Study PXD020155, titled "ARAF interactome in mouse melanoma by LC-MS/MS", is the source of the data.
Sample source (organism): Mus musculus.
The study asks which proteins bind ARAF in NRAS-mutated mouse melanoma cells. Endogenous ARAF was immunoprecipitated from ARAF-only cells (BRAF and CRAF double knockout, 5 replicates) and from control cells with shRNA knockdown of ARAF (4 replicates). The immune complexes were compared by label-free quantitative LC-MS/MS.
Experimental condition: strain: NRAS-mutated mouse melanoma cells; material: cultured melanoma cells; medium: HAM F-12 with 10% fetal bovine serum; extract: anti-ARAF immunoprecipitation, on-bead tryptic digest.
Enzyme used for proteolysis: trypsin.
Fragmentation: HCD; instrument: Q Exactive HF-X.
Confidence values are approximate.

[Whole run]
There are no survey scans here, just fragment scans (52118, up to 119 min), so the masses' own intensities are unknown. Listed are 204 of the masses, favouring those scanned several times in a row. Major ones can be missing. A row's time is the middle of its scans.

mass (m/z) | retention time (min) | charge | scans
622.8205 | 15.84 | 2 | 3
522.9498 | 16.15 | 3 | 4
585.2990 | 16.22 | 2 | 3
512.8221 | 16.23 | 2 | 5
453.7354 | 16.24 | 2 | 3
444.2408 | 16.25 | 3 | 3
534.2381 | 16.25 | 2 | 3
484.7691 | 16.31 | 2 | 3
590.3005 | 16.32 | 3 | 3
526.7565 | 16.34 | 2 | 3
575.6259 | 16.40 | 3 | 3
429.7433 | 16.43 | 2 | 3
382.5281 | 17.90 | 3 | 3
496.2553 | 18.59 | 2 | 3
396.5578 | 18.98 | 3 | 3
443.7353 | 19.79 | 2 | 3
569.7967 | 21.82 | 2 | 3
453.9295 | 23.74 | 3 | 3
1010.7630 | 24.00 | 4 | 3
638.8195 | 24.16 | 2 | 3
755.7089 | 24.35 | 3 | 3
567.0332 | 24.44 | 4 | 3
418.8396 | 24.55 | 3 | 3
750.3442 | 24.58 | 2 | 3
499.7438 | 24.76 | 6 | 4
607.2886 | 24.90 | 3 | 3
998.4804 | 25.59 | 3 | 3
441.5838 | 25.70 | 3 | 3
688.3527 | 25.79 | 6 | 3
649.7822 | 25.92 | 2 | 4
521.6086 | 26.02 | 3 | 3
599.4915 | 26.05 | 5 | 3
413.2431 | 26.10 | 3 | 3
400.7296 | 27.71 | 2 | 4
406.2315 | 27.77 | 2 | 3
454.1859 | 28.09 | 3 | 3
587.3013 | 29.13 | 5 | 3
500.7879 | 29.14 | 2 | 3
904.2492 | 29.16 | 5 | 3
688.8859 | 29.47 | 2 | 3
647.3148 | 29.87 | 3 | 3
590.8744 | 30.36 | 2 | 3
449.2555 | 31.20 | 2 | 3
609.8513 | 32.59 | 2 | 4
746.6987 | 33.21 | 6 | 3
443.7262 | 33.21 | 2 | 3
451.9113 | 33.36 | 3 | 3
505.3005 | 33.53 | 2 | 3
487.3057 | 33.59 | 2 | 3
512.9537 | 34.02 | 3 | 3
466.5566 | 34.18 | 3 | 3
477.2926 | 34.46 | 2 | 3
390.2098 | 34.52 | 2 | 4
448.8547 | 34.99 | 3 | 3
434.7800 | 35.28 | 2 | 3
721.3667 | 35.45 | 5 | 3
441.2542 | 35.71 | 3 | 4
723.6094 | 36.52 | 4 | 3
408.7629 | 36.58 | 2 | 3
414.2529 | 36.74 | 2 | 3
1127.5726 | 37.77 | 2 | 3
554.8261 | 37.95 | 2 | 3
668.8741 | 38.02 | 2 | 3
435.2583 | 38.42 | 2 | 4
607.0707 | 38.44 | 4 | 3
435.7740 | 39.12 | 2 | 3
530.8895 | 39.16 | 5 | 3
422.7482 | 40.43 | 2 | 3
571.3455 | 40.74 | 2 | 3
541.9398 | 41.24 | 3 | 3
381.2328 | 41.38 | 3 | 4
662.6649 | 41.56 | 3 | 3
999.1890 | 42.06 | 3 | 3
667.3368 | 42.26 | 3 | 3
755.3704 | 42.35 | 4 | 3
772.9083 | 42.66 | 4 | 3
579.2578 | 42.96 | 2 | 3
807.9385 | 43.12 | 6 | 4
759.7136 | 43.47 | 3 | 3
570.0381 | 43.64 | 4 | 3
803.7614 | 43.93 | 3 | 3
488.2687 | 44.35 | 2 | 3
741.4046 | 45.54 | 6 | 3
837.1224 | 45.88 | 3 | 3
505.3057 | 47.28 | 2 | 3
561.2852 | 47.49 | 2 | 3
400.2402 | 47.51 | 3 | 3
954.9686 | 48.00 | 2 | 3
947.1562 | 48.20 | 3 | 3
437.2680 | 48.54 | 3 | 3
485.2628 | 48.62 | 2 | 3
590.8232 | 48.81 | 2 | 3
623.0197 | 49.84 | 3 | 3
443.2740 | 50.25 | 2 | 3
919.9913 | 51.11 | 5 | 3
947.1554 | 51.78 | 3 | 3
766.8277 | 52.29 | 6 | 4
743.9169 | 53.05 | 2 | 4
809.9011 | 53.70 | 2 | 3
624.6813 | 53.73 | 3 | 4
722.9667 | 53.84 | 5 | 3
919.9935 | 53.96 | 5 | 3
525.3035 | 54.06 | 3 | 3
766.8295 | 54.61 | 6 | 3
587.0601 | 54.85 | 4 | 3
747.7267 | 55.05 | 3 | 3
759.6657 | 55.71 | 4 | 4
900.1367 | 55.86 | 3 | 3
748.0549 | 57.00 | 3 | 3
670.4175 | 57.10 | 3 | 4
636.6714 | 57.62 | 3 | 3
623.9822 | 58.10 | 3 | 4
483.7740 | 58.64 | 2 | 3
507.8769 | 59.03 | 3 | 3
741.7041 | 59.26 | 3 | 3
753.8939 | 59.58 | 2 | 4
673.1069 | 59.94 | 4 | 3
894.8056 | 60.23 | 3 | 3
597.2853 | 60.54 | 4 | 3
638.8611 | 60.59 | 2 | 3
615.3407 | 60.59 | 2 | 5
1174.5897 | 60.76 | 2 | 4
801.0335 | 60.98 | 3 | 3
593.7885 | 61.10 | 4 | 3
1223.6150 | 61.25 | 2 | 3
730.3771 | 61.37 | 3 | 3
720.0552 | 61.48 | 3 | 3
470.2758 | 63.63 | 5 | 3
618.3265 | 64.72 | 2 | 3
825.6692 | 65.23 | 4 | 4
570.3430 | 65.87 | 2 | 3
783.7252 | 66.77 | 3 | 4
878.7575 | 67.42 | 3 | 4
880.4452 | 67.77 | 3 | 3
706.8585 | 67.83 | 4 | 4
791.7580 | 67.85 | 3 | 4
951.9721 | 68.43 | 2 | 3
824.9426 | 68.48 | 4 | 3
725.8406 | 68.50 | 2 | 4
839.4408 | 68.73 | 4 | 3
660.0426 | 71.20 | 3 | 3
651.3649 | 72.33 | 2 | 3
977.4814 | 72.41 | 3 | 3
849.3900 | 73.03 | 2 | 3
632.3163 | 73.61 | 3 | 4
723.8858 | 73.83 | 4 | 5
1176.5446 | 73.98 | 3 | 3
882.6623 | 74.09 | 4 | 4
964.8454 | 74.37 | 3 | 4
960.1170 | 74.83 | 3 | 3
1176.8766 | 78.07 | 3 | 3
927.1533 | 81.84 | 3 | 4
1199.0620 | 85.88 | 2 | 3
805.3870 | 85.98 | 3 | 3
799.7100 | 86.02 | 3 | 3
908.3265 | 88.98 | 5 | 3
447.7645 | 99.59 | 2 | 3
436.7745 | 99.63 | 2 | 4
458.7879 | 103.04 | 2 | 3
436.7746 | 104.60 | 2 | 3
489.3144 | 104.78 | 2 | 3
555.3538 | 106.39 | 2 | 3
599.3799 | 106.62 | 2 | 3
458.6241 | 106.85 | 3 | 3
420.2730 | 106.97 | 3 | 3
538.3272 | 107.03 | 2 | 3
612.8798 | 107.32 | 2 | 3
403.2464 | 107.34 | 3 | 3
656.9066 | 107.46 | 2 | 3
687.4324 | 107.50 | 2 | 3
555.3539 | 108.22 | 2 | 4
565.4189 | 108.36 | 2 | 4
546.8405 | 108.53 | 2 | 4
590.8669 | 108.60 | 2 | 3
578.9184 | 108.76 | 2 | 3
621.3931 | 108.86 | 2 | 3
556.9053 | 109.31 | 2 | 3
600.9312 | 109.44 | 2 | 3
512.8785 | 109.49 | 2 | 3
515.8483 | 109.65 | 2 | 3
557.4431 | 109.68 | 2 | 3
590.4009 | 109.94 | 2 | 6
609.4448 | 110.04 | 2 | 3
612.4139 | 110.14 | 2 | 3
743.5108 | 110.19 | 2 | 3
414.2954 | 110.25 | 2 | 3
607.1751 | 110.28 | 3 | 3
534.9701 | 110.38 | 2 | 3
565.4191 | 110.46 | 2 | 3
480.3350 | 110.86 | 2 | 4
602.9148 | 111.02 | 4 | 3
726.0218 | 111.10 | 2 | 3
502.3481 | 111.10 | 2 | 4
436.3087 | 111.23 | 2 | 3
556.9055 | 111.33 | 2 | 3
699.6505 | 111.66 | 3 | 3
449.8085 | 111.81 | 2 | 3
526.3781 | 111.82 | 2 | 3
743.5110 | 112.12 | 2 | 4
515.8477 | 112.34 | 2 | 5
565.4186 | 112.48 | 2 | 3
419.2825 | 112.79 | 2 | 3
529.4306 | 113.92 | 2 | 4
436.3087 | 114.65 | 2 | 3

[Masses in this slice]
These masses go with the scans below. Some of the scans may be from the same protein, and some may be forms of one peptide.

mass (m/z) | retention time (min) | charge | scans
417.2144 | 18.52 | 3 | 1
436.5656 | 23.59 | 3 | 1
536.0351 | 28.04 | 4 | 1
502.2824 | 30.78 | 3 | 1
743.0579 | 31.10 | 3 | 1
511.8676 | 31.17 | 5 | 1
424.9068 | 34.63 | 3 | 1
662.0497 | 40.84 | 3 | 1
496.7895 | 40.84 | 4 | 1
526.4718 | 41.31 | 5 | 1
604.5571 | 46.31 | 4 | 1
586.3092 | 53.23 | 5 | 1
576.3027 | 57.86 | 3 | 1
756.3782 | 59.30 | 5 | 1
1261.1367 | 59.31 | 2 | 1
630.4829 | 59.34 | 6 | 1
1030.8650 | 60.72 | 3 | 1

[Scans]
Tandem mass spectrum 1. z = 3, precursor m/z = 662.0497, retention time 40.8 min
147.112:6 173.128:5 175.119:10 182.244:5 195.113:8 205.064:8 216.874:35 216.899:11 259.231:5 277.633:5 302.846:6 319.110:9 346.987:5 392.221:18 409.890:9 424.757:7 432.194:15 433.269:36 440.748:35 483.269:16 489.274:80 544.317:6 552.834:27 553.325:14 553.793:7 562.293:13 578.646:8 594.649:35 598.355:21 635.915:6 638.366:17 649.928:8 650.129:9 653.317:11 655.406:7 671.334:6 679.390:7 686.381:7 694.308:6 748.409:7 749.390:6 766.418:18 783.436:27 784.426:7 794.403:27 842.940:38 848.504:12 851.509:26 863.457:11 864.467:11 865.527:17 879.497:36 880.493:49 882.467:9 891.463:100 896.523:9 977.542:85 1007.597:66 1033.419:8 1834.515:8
What it could be:
  RTPQPVSIKPPPPEVVSR, 99%
Source protein: Protein CASC3 (Casc3, Q8K3W3)
Ions assigned: y1 175.119; int(PP) 195.113; y7 2+ 392.221; y8 2+ 440.748; b4 483.269; y9 2+ 489.274; b10-NH3 2+ 544.317; b10 2+ 552.834; y10 2+ 553.325; b6 679.390; y6 686.381; b7-H2O 748.409; b7-NH3 749.390; b7 766.418; y7 783.436; a8 851.509; y8-NH3 863.457; y8-NH3 isotope 864.467; b8 879.497; y8 880.493; b17-H2O 2+ 896.523; y9 977.542; b9 1007.597

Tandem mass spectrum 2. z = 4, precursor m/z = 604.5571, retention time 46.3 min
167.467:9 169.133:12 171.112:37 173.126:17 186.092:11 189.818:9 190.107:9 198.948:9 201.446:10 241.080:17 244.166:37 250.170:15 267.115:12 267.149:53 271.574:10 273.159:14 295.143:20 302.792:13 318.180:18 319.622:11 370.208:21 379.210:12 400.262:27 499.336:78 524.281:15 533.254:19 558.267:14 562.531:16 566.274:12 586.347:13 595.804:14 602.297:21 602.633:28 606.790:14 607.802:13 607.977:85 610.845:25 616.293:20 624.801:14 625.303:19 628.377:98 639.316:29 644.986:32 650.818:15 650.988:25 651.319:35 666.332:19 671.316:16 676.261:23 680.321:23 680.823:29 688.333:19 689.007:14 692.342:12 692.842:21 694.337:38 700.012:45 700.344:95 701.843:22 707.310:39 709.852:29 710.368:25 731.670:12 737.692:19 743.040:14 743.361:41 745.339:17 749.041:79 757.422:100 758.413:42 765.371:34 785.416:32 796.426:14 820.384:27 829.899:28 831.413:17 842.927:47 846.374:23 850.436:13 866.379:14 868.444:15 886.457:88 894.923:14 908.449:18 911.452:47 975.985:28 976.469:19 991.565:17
What it could be:
  GLFFEHDLRGQTQEEEVRPK, 99%
Source protein: Protein CASC3 (Casc3, Q8K3W3)
Ions assigned: b2 171.112; y2 244.166; y4 2+ 250.170; int(FF-CO) 267.149; int(FF) 295.143; b3 318.180; y6-H2O 2+ 370.208; y6 2+ 379.210; y3 400.262; y4 499.336; y15 3+ 607.977; y5 628.377; b11 2+ 650.818; y16 3+ 650.988; y16 3+ isotope 651.319; b12-H2O 2+ 692.342; b12-NH3 2+ 692.842; y17 3+ 700.012; y17 3+ isotope 700.344; y18 3+ 749.041; y6 757.422; b13 2+ 765.371; y13 2+ 785.416; b14 2+ 829.899; y14 2+ 842.927; b7 846.374; y7-H2O 868.444; y7 886.457; y15 2+ 911.452; y16 2+ 975.985

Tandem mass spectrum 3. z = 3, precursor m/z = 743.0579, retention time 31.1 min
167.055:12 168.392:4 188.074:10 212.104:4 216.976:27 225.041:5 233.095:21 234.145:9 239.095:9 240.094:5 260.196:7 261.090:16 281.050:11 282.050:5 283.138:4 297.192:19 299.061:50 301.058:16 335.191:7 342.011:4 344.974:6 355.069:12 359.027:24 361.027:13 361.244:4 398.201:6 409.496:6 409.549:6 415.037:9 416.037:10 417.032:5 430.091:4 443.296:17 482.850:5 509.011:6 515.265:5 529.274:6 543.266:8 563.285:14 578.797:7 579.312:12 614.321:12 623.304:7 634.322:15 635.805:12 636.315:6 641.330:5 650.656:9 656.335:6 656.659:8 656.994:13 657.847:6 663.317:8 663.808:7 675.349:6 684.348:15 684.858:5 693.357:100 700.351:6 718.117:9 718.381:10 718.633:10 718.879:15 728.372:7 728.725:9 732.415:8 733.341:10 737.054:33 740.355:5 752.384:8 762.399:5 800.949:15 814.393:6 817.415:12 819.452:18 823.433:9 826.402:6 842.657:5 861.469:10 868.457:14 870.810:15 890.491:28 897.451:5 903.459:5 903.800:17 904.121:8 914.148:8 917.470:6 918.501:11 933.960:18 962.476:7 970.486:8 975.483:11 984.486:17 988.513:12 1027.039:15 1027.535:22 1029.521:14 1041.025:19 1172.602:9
What it could be:
  TSFRPVEVAGQHGGRSAETLK, 90%
Source protein: Protein CASC3 (Casc3, Q8K3W3)
Ions assigned: y2 260.196; y3 361.244; y13 2+ 656.335; precursor-H2O 3+ 737.054; b7 817.415; y8 861.469; y17 2+ 868.457; y9 918.501; b18 2+ 933.960; b9-NH3 970.486; b19-H2O 2+ 975.483; b19 2+ 984.486; b20 2+ 1041.025; b11 1172.602

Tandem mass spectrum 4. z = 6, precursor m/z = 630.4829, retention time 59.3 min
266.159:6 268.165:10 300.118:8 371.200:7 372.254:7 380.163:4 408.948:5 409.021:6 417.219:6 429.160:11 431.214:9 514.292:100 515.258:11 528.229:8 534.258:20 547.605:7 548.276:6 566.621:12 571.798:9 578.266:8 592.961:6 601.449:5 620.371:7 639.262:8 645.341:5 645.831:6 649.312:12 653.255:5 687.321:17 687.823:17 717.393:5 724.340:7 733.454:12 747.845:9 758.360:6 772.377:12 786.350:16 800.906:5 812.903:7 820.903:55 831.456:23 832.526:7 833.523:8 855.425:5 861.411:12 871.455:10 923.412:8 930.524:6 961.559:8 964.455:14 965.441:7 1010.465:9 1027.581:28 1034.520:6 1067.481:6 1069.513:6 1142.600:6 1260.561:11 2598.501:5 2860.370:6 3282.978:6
What it could be:
  KHPFYTSPALFMANHGQPIPGLISYSHHATGSADK, 90%
Source protein: Gephyrin (Gphn, A0JNY3)
Ions assigned: b2 266.159; int(IPG) 268.165; int(ANHG) 380.163; b7 2+ 431.214; b9 2+ 515.258; y16 3+ 547.605; b10 2+ 571.798; y11-H2O 2+ 578.266; b11 2+ 645.341; y7 649.312; y13 2+ 687.321; y13 2+ isotope 687.823; y15 2+ 772.377; y16 2+ 820.903; b7 861.411; b17 2+ 964.455; y10 1010.465; b10 1142.600; y12 1260.561

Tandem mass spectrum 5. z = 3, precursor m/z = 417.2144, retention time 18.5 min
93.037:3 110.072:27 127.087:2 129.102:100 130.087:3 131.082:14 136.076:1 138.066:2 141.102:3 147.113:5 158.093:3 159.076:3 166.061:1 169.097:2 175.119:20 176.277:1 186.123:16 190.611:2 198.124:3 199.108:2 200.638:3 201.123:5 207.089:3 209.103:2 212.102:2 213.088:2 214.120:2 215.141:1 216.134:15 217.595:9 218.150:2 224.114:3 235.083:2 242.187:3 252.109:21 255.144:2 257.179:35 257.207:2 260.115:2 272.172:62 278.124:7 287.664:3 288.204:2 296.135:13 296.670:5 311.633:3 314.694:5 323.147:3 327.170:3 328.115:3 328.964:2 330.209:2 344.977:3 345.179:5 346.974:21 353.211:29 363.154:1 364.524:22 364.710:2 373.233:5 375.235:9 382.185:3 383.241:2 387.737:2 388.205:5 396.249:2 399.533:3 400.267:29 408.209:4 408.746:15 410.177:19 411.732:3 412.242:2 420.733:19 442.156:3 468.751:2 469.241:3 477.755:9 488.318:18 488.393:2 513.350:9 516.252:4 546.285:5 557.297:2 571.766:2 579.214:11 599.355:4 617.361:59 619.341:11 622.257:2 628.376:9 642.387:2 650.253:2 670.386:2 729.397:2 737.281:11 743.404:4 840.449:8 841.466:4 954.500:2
What it could be:
  SAHNPDDIKPR, 99%
Source protein: Protein CASC3 (Casc3, Q8K3W3)
Ions assigned: H immonium 110.072; a2 131.082; y1-NH3 158.093; b2 159.076; y1 175.119; y3 2+ 200.638; y2-NH3 255.144; y4 2+ 257.179; y2 272.172; b3-H2O 278.124; b3 296.135; b6 2+ 311.633; y5 2+ 314.694; int(AHN) 323.147; int(PDD) 328.115; y9 3+ 364.524; a4 382.185; y3-NH3 383.241; y10 3+ 388.205; y3 400.267; b4 410.177; y7 2+ 420.733; int(NPDD) 442.156; y8-H2O 2+ 468.751; y8-NH3 2+ 469.241; y8 2+ 477.755; y4 513.350; y9 2+ 546.285; b6 622.257; y5 628.376; b7 737.281; y6 743.404; y7 840.449; y8 954.500

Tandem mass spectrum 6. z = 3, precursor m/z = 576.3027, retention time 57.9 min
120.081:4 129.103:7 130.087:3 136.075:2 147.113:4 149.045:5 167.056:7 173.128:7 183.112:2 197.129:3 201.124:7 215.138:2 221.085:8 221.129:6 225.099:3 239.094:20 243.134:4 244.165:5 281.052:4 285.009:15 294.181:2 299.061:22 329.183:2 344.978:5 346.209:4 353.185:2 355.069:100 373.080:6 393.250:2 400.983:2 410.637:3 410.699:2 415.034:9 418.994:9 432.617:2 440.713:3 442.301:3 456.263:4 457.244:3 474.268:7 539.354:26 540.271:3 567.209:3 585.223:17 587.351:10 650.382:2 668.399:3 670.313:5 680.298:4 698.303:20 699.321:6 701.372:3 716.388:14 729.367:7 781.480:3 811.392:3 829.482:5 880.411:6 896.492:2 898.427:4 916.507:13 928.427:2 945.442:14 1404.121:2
What it could be:
  HSSTGDLLSIELQQAK, 99%
Source protein: Roquin-2 (Rc3h2, P0C090)
Ions assigned: y1-H2O 129.103; y1-NH3 130.087; y1 147.113; y2-NH3 201.124; b2 225.099; y5 2+ 294.181; y3-NH3 329.183; y3 346.209; b9-H2O 2+ 440.713; y4-NH3 457.244; y4 474.268; b6-H2O 567.209; b6 585.223; y5 587.351; a7 670.313; b7-H2O 680.298; b7 698.303; y6 716.388; b8 811.392; y7 829.482; b9-H2O 880.411; b9 898.427; y8 916.507

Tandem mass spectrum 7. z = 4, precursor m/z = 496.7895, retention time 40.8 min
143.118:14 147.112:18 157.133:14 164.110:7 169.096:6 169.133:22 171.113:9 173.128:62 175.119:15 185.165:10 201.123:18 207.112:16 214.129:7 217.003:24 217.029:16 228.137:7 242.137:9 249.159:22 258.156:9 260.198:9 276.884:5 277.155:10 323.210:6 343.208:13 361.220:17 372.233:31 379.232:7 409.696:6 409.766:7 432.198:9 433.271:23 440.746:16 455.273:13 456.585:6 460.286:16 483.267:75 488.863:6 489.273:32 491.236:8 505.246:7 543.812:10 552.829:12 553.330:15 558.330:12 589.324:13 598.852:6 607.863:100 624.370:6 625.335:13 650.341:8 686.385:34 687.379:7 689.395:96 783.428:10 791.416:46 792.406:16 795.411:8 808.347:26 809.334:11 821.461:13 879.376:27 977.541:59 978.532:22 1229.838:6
Same neutral mass as scan 1, at another charge and at about the same time. Shared peaks include that scan's b10 2+, y1, y6, y7, y8 2+, y9, y9 2+ and y10 2+.
What it could be:
  RTPQPVSIKPPPPEVVSR, 99%
Source protein: Protein CASC3 (Casc3, Q8K3W3)
Ions assigned: y1 175.119; b4 2+ 242.137; b2 258.156; int(KPP) 323.210; y3-H2O 343.208; y3 361.220; y8 2+ 440.746; a4 455.273; y4 460.286; b4 483.267; y9 2+ 489.273; b10 2+ 552.829; y10 2+ 553.330; y5 589.324; y6 686.385; b13-H2O 2+ 689.395; y7 783.428; y9 977.541

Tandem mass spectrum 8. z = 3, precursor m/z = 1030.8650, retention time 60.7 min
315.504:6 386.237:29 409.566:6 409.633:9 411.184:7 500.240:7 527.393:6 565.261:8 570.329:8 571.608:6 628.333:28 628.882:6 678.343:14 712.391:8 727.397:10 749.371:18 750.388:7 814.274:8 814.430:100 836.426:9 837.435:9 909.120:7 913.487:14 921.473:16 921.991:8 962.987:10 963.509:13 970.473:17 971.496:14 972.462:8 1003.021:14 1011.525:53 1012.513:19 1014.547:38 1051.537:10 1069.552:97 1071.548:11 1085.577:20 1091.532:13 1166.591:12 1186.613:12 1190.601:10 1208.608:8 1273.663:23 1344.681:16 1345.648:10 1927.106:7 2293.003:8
What it could be:
  VGDAVKAAEEVPPPSEGLASTATVPETTPAAK, 90%
Source protein: Protein CASC3 (Casc3, Q8K3W3)
Ions assigned: y4 386.237; int(PPSE) 411.184; int(PPPSEG) 565.261; b6 570.329; y13-H2O 2+ 628.333; b8 712.391; y8 814.430; y9 913.487; y20 2+ 962.987; b10 970.473; y21-NH3 2+ 1003.021; y21 2+ 1011.525; y10 1014.547; b11-H2O 1051.537; b11 1069.552; y11 1085.577; b12 1166.591; y12 1186.613; y13 1273.663; y14 1344.681

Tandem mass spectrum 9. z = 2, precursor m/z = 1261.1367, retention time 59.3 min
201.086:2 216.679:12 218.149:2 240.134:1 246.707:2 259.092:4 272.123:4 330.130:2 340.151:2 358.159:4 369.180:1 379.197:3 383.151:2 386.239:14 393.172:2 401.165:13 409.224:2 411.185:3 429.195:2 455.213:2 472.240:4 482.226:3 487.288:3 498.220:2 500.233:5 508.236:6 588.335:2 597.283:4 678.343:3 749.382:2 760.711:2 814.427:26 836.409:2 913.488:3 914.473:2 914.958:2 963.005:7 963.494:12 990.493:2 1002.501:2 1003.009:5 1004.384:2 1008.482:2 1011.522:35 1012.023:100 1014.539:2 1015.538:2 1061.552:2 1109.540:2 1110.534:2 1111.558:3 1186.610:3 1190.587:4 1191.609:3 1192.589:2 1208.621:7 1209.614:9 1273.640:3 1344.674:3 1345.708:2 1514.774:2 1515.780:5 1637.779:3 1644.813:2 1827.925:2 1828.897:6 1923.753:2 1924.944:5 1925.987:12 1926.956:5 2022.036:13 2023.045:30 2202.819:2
Relative to scan 8, this peptide measures about 569.31 Da lighter. Shared peaks include scan 8's y8, y9, y10, y12, y13, y14, y20 2+ and y21 2+. Shifted by that mass: that scan's b10 to 401.165 (b4 here), b11 to 500.233 (b5 here), b12 to 597.283 (b6 here).
What it could be:
  AAEEVPPPSEGLASTATVPETTPAAK, 99%
Source protein: Protein CASC3 (Casc3, Q8K3W3)
Ions assigned: y2 218.149; int(PAA) 240.134; b3 272.123; int(AEE) 330.130; int(EEV-H2O) 340.151; int(EEV) 358.159; int(PPPS) 379.197; b4-H2O 383.151; y4 386.239; b4 401.165; int(PPSE) 411.185; int(AEEV) 429.195; int(EEVP) 455.213; a5 472.240; b5-H2O 482.226; y5 487.288; b5 500.233; int(PPPSE) 508.236; y6 588.335; b6 597.283; y16-NH3 2+ 749.382; y8 814.427; y9 913.488; y19 2+ 914.473; y20 2+ 963.005; y21-H2O 2+ 1002.501; y21-NH3 2+ 1003.009; y21 2+ 1011.522; y10 1014.539; y12 1186.610; y13 1273.640; y14 1344.674; y19 1827.925; y21 2022.036; y21 isotope 2023.045

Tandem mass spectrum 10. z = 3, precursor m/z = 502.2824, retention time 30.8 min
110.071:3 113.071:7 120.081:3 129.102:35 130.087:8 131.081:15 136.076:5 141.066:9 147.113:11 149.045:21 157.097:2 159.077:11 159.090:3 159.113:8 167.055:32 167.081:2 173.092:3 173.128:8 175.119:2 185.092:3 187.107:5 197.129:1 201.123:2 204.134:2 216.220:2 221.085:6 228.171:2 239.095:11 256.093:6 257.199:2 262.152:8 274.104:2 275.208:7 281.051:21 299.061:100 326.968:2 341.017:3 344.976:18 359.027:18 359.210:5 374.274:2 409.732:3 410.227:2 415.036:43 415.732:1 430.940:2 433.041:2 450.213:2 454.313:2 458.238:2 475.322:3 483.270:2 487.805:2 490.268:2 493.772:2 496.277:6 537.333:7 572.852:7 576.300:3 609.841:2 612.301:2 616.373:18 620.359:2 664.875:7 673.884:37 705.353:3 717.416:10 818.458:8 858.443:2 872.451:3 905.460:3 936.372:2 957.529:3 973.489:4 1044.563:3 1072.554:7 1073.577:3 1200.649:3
What it could be:
  GTDSAVRTLETVKK, 99%
Source protein: Roquin-2 (Rc3h2, P0C090)
Ions assigned: y1-H2O 129.102; y1-NH3 130.087; a2 131.081; b2-H2O 141.066; y1 147.113; b2 159.077; b3-H2O 256.093; y2-H2O 257.199; b3 274.104; y2 275.208; y3 374.274; y4 475.322; y8 2+ 487.805; precursor-H2O 3+ 496.277; y9 2+ 537.333; y10 2+ 572.852; y11 2+ 616.373; y12-H2O 2+ 664.875; y12 2+ 673.884

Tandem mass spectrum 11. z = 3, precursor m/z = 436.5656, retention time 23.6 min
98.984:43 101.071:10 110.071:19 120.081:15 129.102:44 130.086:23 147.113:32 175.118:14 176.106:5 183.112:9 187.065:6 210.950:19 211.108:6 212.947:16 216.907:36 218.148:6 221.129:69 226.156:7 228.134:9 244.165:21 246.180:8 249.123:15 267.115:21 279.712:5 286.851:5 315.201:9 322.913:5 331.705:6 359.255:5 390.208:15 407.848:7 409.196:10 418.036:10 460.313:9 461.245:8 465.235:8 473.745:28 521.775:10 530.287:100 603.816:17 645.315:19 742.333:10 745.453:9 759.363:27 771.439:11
What it could be:
  TFINRNTAGTGR, 99%
Source protein: Protein CASC3 (Casc3, Q8K3W3)
Ions assigned: F immonium 120.081; y1 175.118; a2 221.129; b2 249.123; y4 390.208; y5 461.245; y9 2+ 473.745; y10-NH3 2+ 521.775; y10 2+ 530.287; y11 2+ 603.816

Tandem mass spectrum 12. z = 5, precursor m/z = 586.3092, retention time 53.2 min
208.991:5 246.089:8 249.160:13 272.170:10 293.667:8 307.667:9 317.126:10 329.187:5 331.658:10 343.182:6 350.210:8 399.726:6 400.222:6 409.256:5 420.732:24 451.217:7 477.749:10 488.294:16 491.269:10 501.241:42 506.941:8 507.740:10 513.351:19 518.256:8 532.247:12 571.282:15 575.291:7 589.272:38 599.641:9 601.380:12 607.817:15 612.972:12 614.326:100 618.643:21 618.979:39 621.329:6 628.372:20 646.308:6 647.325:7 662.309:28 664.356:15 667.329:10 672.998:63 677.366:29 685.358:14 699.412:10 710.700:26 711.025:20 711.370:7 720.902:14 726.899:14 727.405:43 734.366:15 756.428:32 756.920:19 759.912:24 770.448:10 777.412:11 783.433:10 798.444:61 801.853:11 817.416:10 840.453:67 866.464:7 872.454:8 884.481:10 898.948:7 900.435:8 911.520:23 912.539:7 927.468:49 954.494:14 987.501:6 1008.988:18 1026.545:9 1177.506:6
Against scan 5, this peptide measures about 1677.89 Da heavier. Recurring here: that scan's y2, y4, y5, y7, y7 2+, y8 and y8 2+.
What it could be:
  SRQELIALYGYDIRSAHNPDDIKPR, 99%
Source protein: Protein CASC3 (Casc3, Q8K3W3)
Ions assigned: y2 272.170; b5 2+ 307.667; b7 2+ 399.726; y7 2+ 420.732; y8 2+ 477.749; b4 501.241; y13 3+ 506.941; y4 513.351; y15 3+ 599.641; b5 614.326; y16 3+ 618.643; y16 3+ isotope 618.979; y5 628.372; y17 3+ 672.998; a6 699.412; y18 3+ 710.700; b6 727.405; y19 3+ 734.366; y13 2+ 759.912; a7 770.448; b7 798.444; y14 2+ 817.416; y7 840.453; y15 2+ 898.948; b8 911.520; y16 2+ 927.468; y8 954.494; b17 2+ 987.501; y17 2+ 1008.988

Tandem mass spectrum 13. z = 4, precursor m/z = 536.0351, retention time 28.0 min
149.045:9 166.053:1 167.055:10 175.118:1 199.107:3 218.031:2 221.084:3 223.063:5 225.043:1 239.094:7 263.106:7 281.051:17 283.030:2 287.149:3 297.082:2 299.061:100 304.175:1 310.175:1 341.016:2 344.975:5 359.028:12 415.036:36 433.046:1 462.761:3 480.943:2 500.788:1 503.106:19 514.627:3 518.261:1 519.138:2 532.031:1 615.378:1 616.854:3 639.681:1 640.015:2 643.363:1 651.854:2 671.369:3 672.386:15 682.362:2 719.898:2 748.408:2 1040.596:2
What it could be:
  SHRHQGPGGNLPPRTFINR, 90%
Source protein: Protein CASC3 (Casc3, Q8K3W3)
Ions assigned: y1 175.118; y8 2+ 500.788; b4 518.261; y17 3+ 639.681; y17 3+ isotope 640.015; y12 2+ 671.369; y13 2+ 719.898; y14 2+ 748.408

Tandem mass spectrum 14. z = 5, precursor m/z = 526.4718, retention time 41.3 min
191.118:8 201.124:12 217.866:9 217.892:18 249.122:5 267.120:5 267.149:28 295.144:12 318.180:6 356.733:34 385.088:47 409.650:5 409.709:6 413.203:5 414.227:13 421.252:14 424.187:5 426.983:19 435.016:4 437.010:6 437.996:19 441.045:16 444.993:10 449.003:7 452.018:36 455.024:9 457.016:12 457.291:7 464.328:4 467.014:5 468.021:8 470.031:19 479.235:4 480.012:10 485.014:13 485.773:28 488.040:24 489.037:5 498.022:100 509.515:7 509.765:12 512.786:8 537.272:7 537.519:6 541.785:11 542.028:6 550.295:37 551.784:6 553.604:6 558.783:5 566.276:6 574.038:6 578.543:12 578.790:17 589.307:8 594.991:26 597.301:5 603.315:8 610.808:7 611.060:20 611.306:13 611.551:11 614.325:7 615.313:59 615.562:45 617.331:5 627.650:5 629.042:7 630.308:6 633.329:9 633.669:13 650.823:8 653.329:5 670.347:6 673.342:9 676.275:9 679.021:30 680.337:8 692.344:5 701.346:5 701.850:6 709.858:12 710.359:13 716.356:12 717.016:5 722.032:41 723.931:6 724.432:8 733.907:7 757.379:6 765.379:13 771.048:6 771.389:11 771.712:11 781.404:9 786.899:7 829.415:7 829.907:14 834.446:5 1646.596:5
Against scan 2, the neutral mass is about 213.12 Da heavier. Shared peaks include scan 2's b3, b11 2+, b13 2+ and b14 2+. Shifted by that mass, divided by the ion's charge: scan 2's y2 to 457.291 (y4 here), y4 2+ to 356.733 (y6 2+ here), y6 2+ to 485.773 (y8 2+ here), y15 3+ to 679.021 (y17 3+ here), y16 3+ to 722.032 (y18 3+ here).
What it could be:
  GLFFEHDLRGQTQEEEVRPKGR, 99%
Source protein: Protein CASC3 (Casc3, Q8K3W3)
Ions assigned: b3 318.180; y6 2+ 356.733; y7 2+ 421.252; int(FFE) 424.187; y4 457.291; y8 2+ 485.773; int(LFFE) 537.272; y9-NH3 2+ 541.785; y9 2+ 550.295; b14 3+ 553.604; y15 3+ 594.991; y10 2+ 614.325; y16 3+ 633.329; y16 3+ isotope 633.669; b11 2+ 650.823; y17 3+ 679.021; b12-H2O 2+ 692.344; b12 2+ 701.346; b12 2+ isotope 701.850; y18 3+ 722.032; y13 2+ 757.379; b13 2+ 765.379; y19 3+ 771.048; y19 3+ isotope 771.389; b14 2+ 829.907

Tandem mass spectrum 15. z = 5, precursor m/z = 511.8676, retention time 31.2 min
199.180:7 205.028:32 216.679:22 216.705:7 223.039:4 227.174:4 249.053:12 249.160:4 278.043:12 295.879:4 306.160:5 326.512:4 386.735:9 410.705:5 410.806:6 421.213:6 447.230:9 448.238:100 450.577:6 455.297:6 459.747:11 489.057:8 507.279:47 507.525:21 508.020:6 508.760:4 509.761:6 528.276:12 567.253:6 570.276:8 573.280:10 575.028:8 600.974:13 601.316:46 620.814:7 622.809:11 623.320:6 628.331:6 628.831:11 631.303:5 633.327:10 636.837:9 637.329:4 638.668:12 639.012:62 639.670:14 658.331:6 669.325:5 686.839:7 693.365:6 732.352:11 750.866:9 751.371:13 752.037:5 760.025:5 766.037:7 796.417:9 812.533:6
What it could be:
  DGRTSFRPVEVAGQHGGRSAETLK, 90%
Source protein: Protein CASC3 (Casc3, Q8K3W3)
Ions assigned: b7 2+ 410.705; y9 2+ 459.747; b9 2+ 508.760; y10 2+ 528.276; b10 2+ 573.280; y12 2+ 620.814; b11 2+ 622.809; b12 2+ 658.331; b13 2+ 686.839; b21 3+ 732.352; b14 2+ 750.866; b14 2+ isotope 751.371; b22 3+ 766.037

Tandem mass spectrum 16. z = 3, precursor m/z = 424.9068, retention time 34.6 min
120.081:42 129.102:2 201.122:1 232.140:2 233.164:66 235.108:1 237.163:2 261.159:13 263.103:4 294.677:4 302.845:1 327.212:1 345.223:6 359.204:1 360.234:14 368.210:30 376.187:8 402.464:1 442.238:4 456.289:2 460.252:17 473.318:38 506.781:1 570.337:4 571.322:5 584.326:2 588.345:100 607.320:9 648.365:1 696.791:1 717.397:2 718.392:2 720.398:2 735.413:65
What it could be:
  FIVTDLSGHRK, 90%
Source protein: Roquin-2 (Rc3h2, P0C090)
Ions assigned: F immonium 120.081; y1-H2O 129.102; a2 233.164; b2 261.159; b3 360.234; y9 2+ 506.781; y5 584.326

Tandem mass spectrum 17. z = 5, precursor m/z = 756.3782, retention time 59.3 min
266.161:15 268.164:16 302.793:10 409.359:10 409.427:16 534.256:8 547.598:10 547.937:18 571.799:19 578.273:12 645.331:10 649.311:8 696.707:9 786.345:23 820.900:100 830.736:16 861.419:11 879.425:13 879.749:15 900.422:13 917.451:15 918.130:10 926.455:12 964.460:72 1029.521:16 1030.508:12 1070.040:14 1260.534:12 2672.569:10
Same neutral mass as scan 4, at another charge and at about the same time. Shared peaks include that scan's b2, b7, b10 2+, b11 2+, b17 2+, y7, y16 2+ and y16 3+.
What it could be:
  KHPFYTSPALFMANHGQPIPGLISYSHHATGSADK, 90%
Source protein: Gephyrin (Gphn, A0JNY3)
Ions assigned: b2 266.161; int(IPG) 268.164; y16 3+ 547.598; y16 3+ isotope 547.937; b10 2+ 571.799; y6 578.273; b11 2+ 645.331; y7 649.311; y16 2+ 820.900; b7 861.419; y25 3+ 879.425; b16 2+ 900.422; y18-NH3 2+ 917.451; b17 2+ 964.460

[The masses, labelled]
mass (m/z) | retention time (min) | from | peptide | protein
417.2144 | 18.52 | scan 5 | SAHNPDDIKPR | Casc3
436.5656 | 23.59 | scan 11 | TFINRNTAGTGR | Casc3
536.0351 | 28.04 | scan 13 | SHRHQGPGGNLPPRTFINR | Casc3
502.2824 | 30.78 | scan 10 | GTDSAVRTLETVKK | Rc3h2
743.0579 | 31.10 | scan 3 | TSFRPVEVAGQHGGRSAETLK | Casc3
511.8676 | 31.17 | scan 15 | DGRTSFRPVEVAGQHGGRSAETLK | Casc3
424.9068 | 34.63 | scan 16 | FIVTDLSGHRK | Rc3h2
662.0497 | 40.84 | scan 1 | RTPQPVSIKPPPPEVVSR | Casc3
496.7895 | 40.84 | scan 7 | RTPQPVSIKPPPPEVVSR | Casc3
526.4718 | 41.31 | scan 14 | GLFFEHDLRGQTQEEEVRPKGR | Casc3
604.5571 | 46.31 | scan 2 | GLFFEHDLRGQTQEEEVRPK | Casc3
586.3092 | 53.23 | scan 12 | SRQELIALYGYDIRSAHNPDDIKPR | Casc3
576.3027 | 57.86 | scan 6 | HSSTGDLLSIELQQAK | Rc3h2
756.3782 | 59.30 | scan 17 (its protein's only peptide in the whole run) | KHPFYTSPALFMANHGQPIPGLISYSHHATGSADK | Gphn (rests on one peptide)
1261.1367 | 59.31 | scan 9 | AAEEVPPPSEGLASTATVPETTPAAK | Casc3
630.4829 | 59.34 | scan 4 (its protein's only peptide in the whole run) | KHPFYTSPALFMANHGQPIPGLISYSHHATGSADK | Gphn (rests on one peptide)
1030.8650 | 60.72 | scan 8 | VGDAVKAAEEVPPPSEGLASTATVPETTPAAK | Casc3

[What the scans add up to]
- Scans 1, 2, 3, 5, 7, 8, 9, 11, 12, 13, 14 and 15: 11 peptides of Protein CASC3 (Casc3, Q8K3W3). These scans cover residues 183-204, 229-253, 278-303, 318-341, 411-442 and 678-695 of its 698 residues.
- Scans 6, 10 and 16: 3 peptides of Roquin-2 (Rc3h2, P0C090). These scans cover residues 510-523 and 968-994 of its 1187 residues.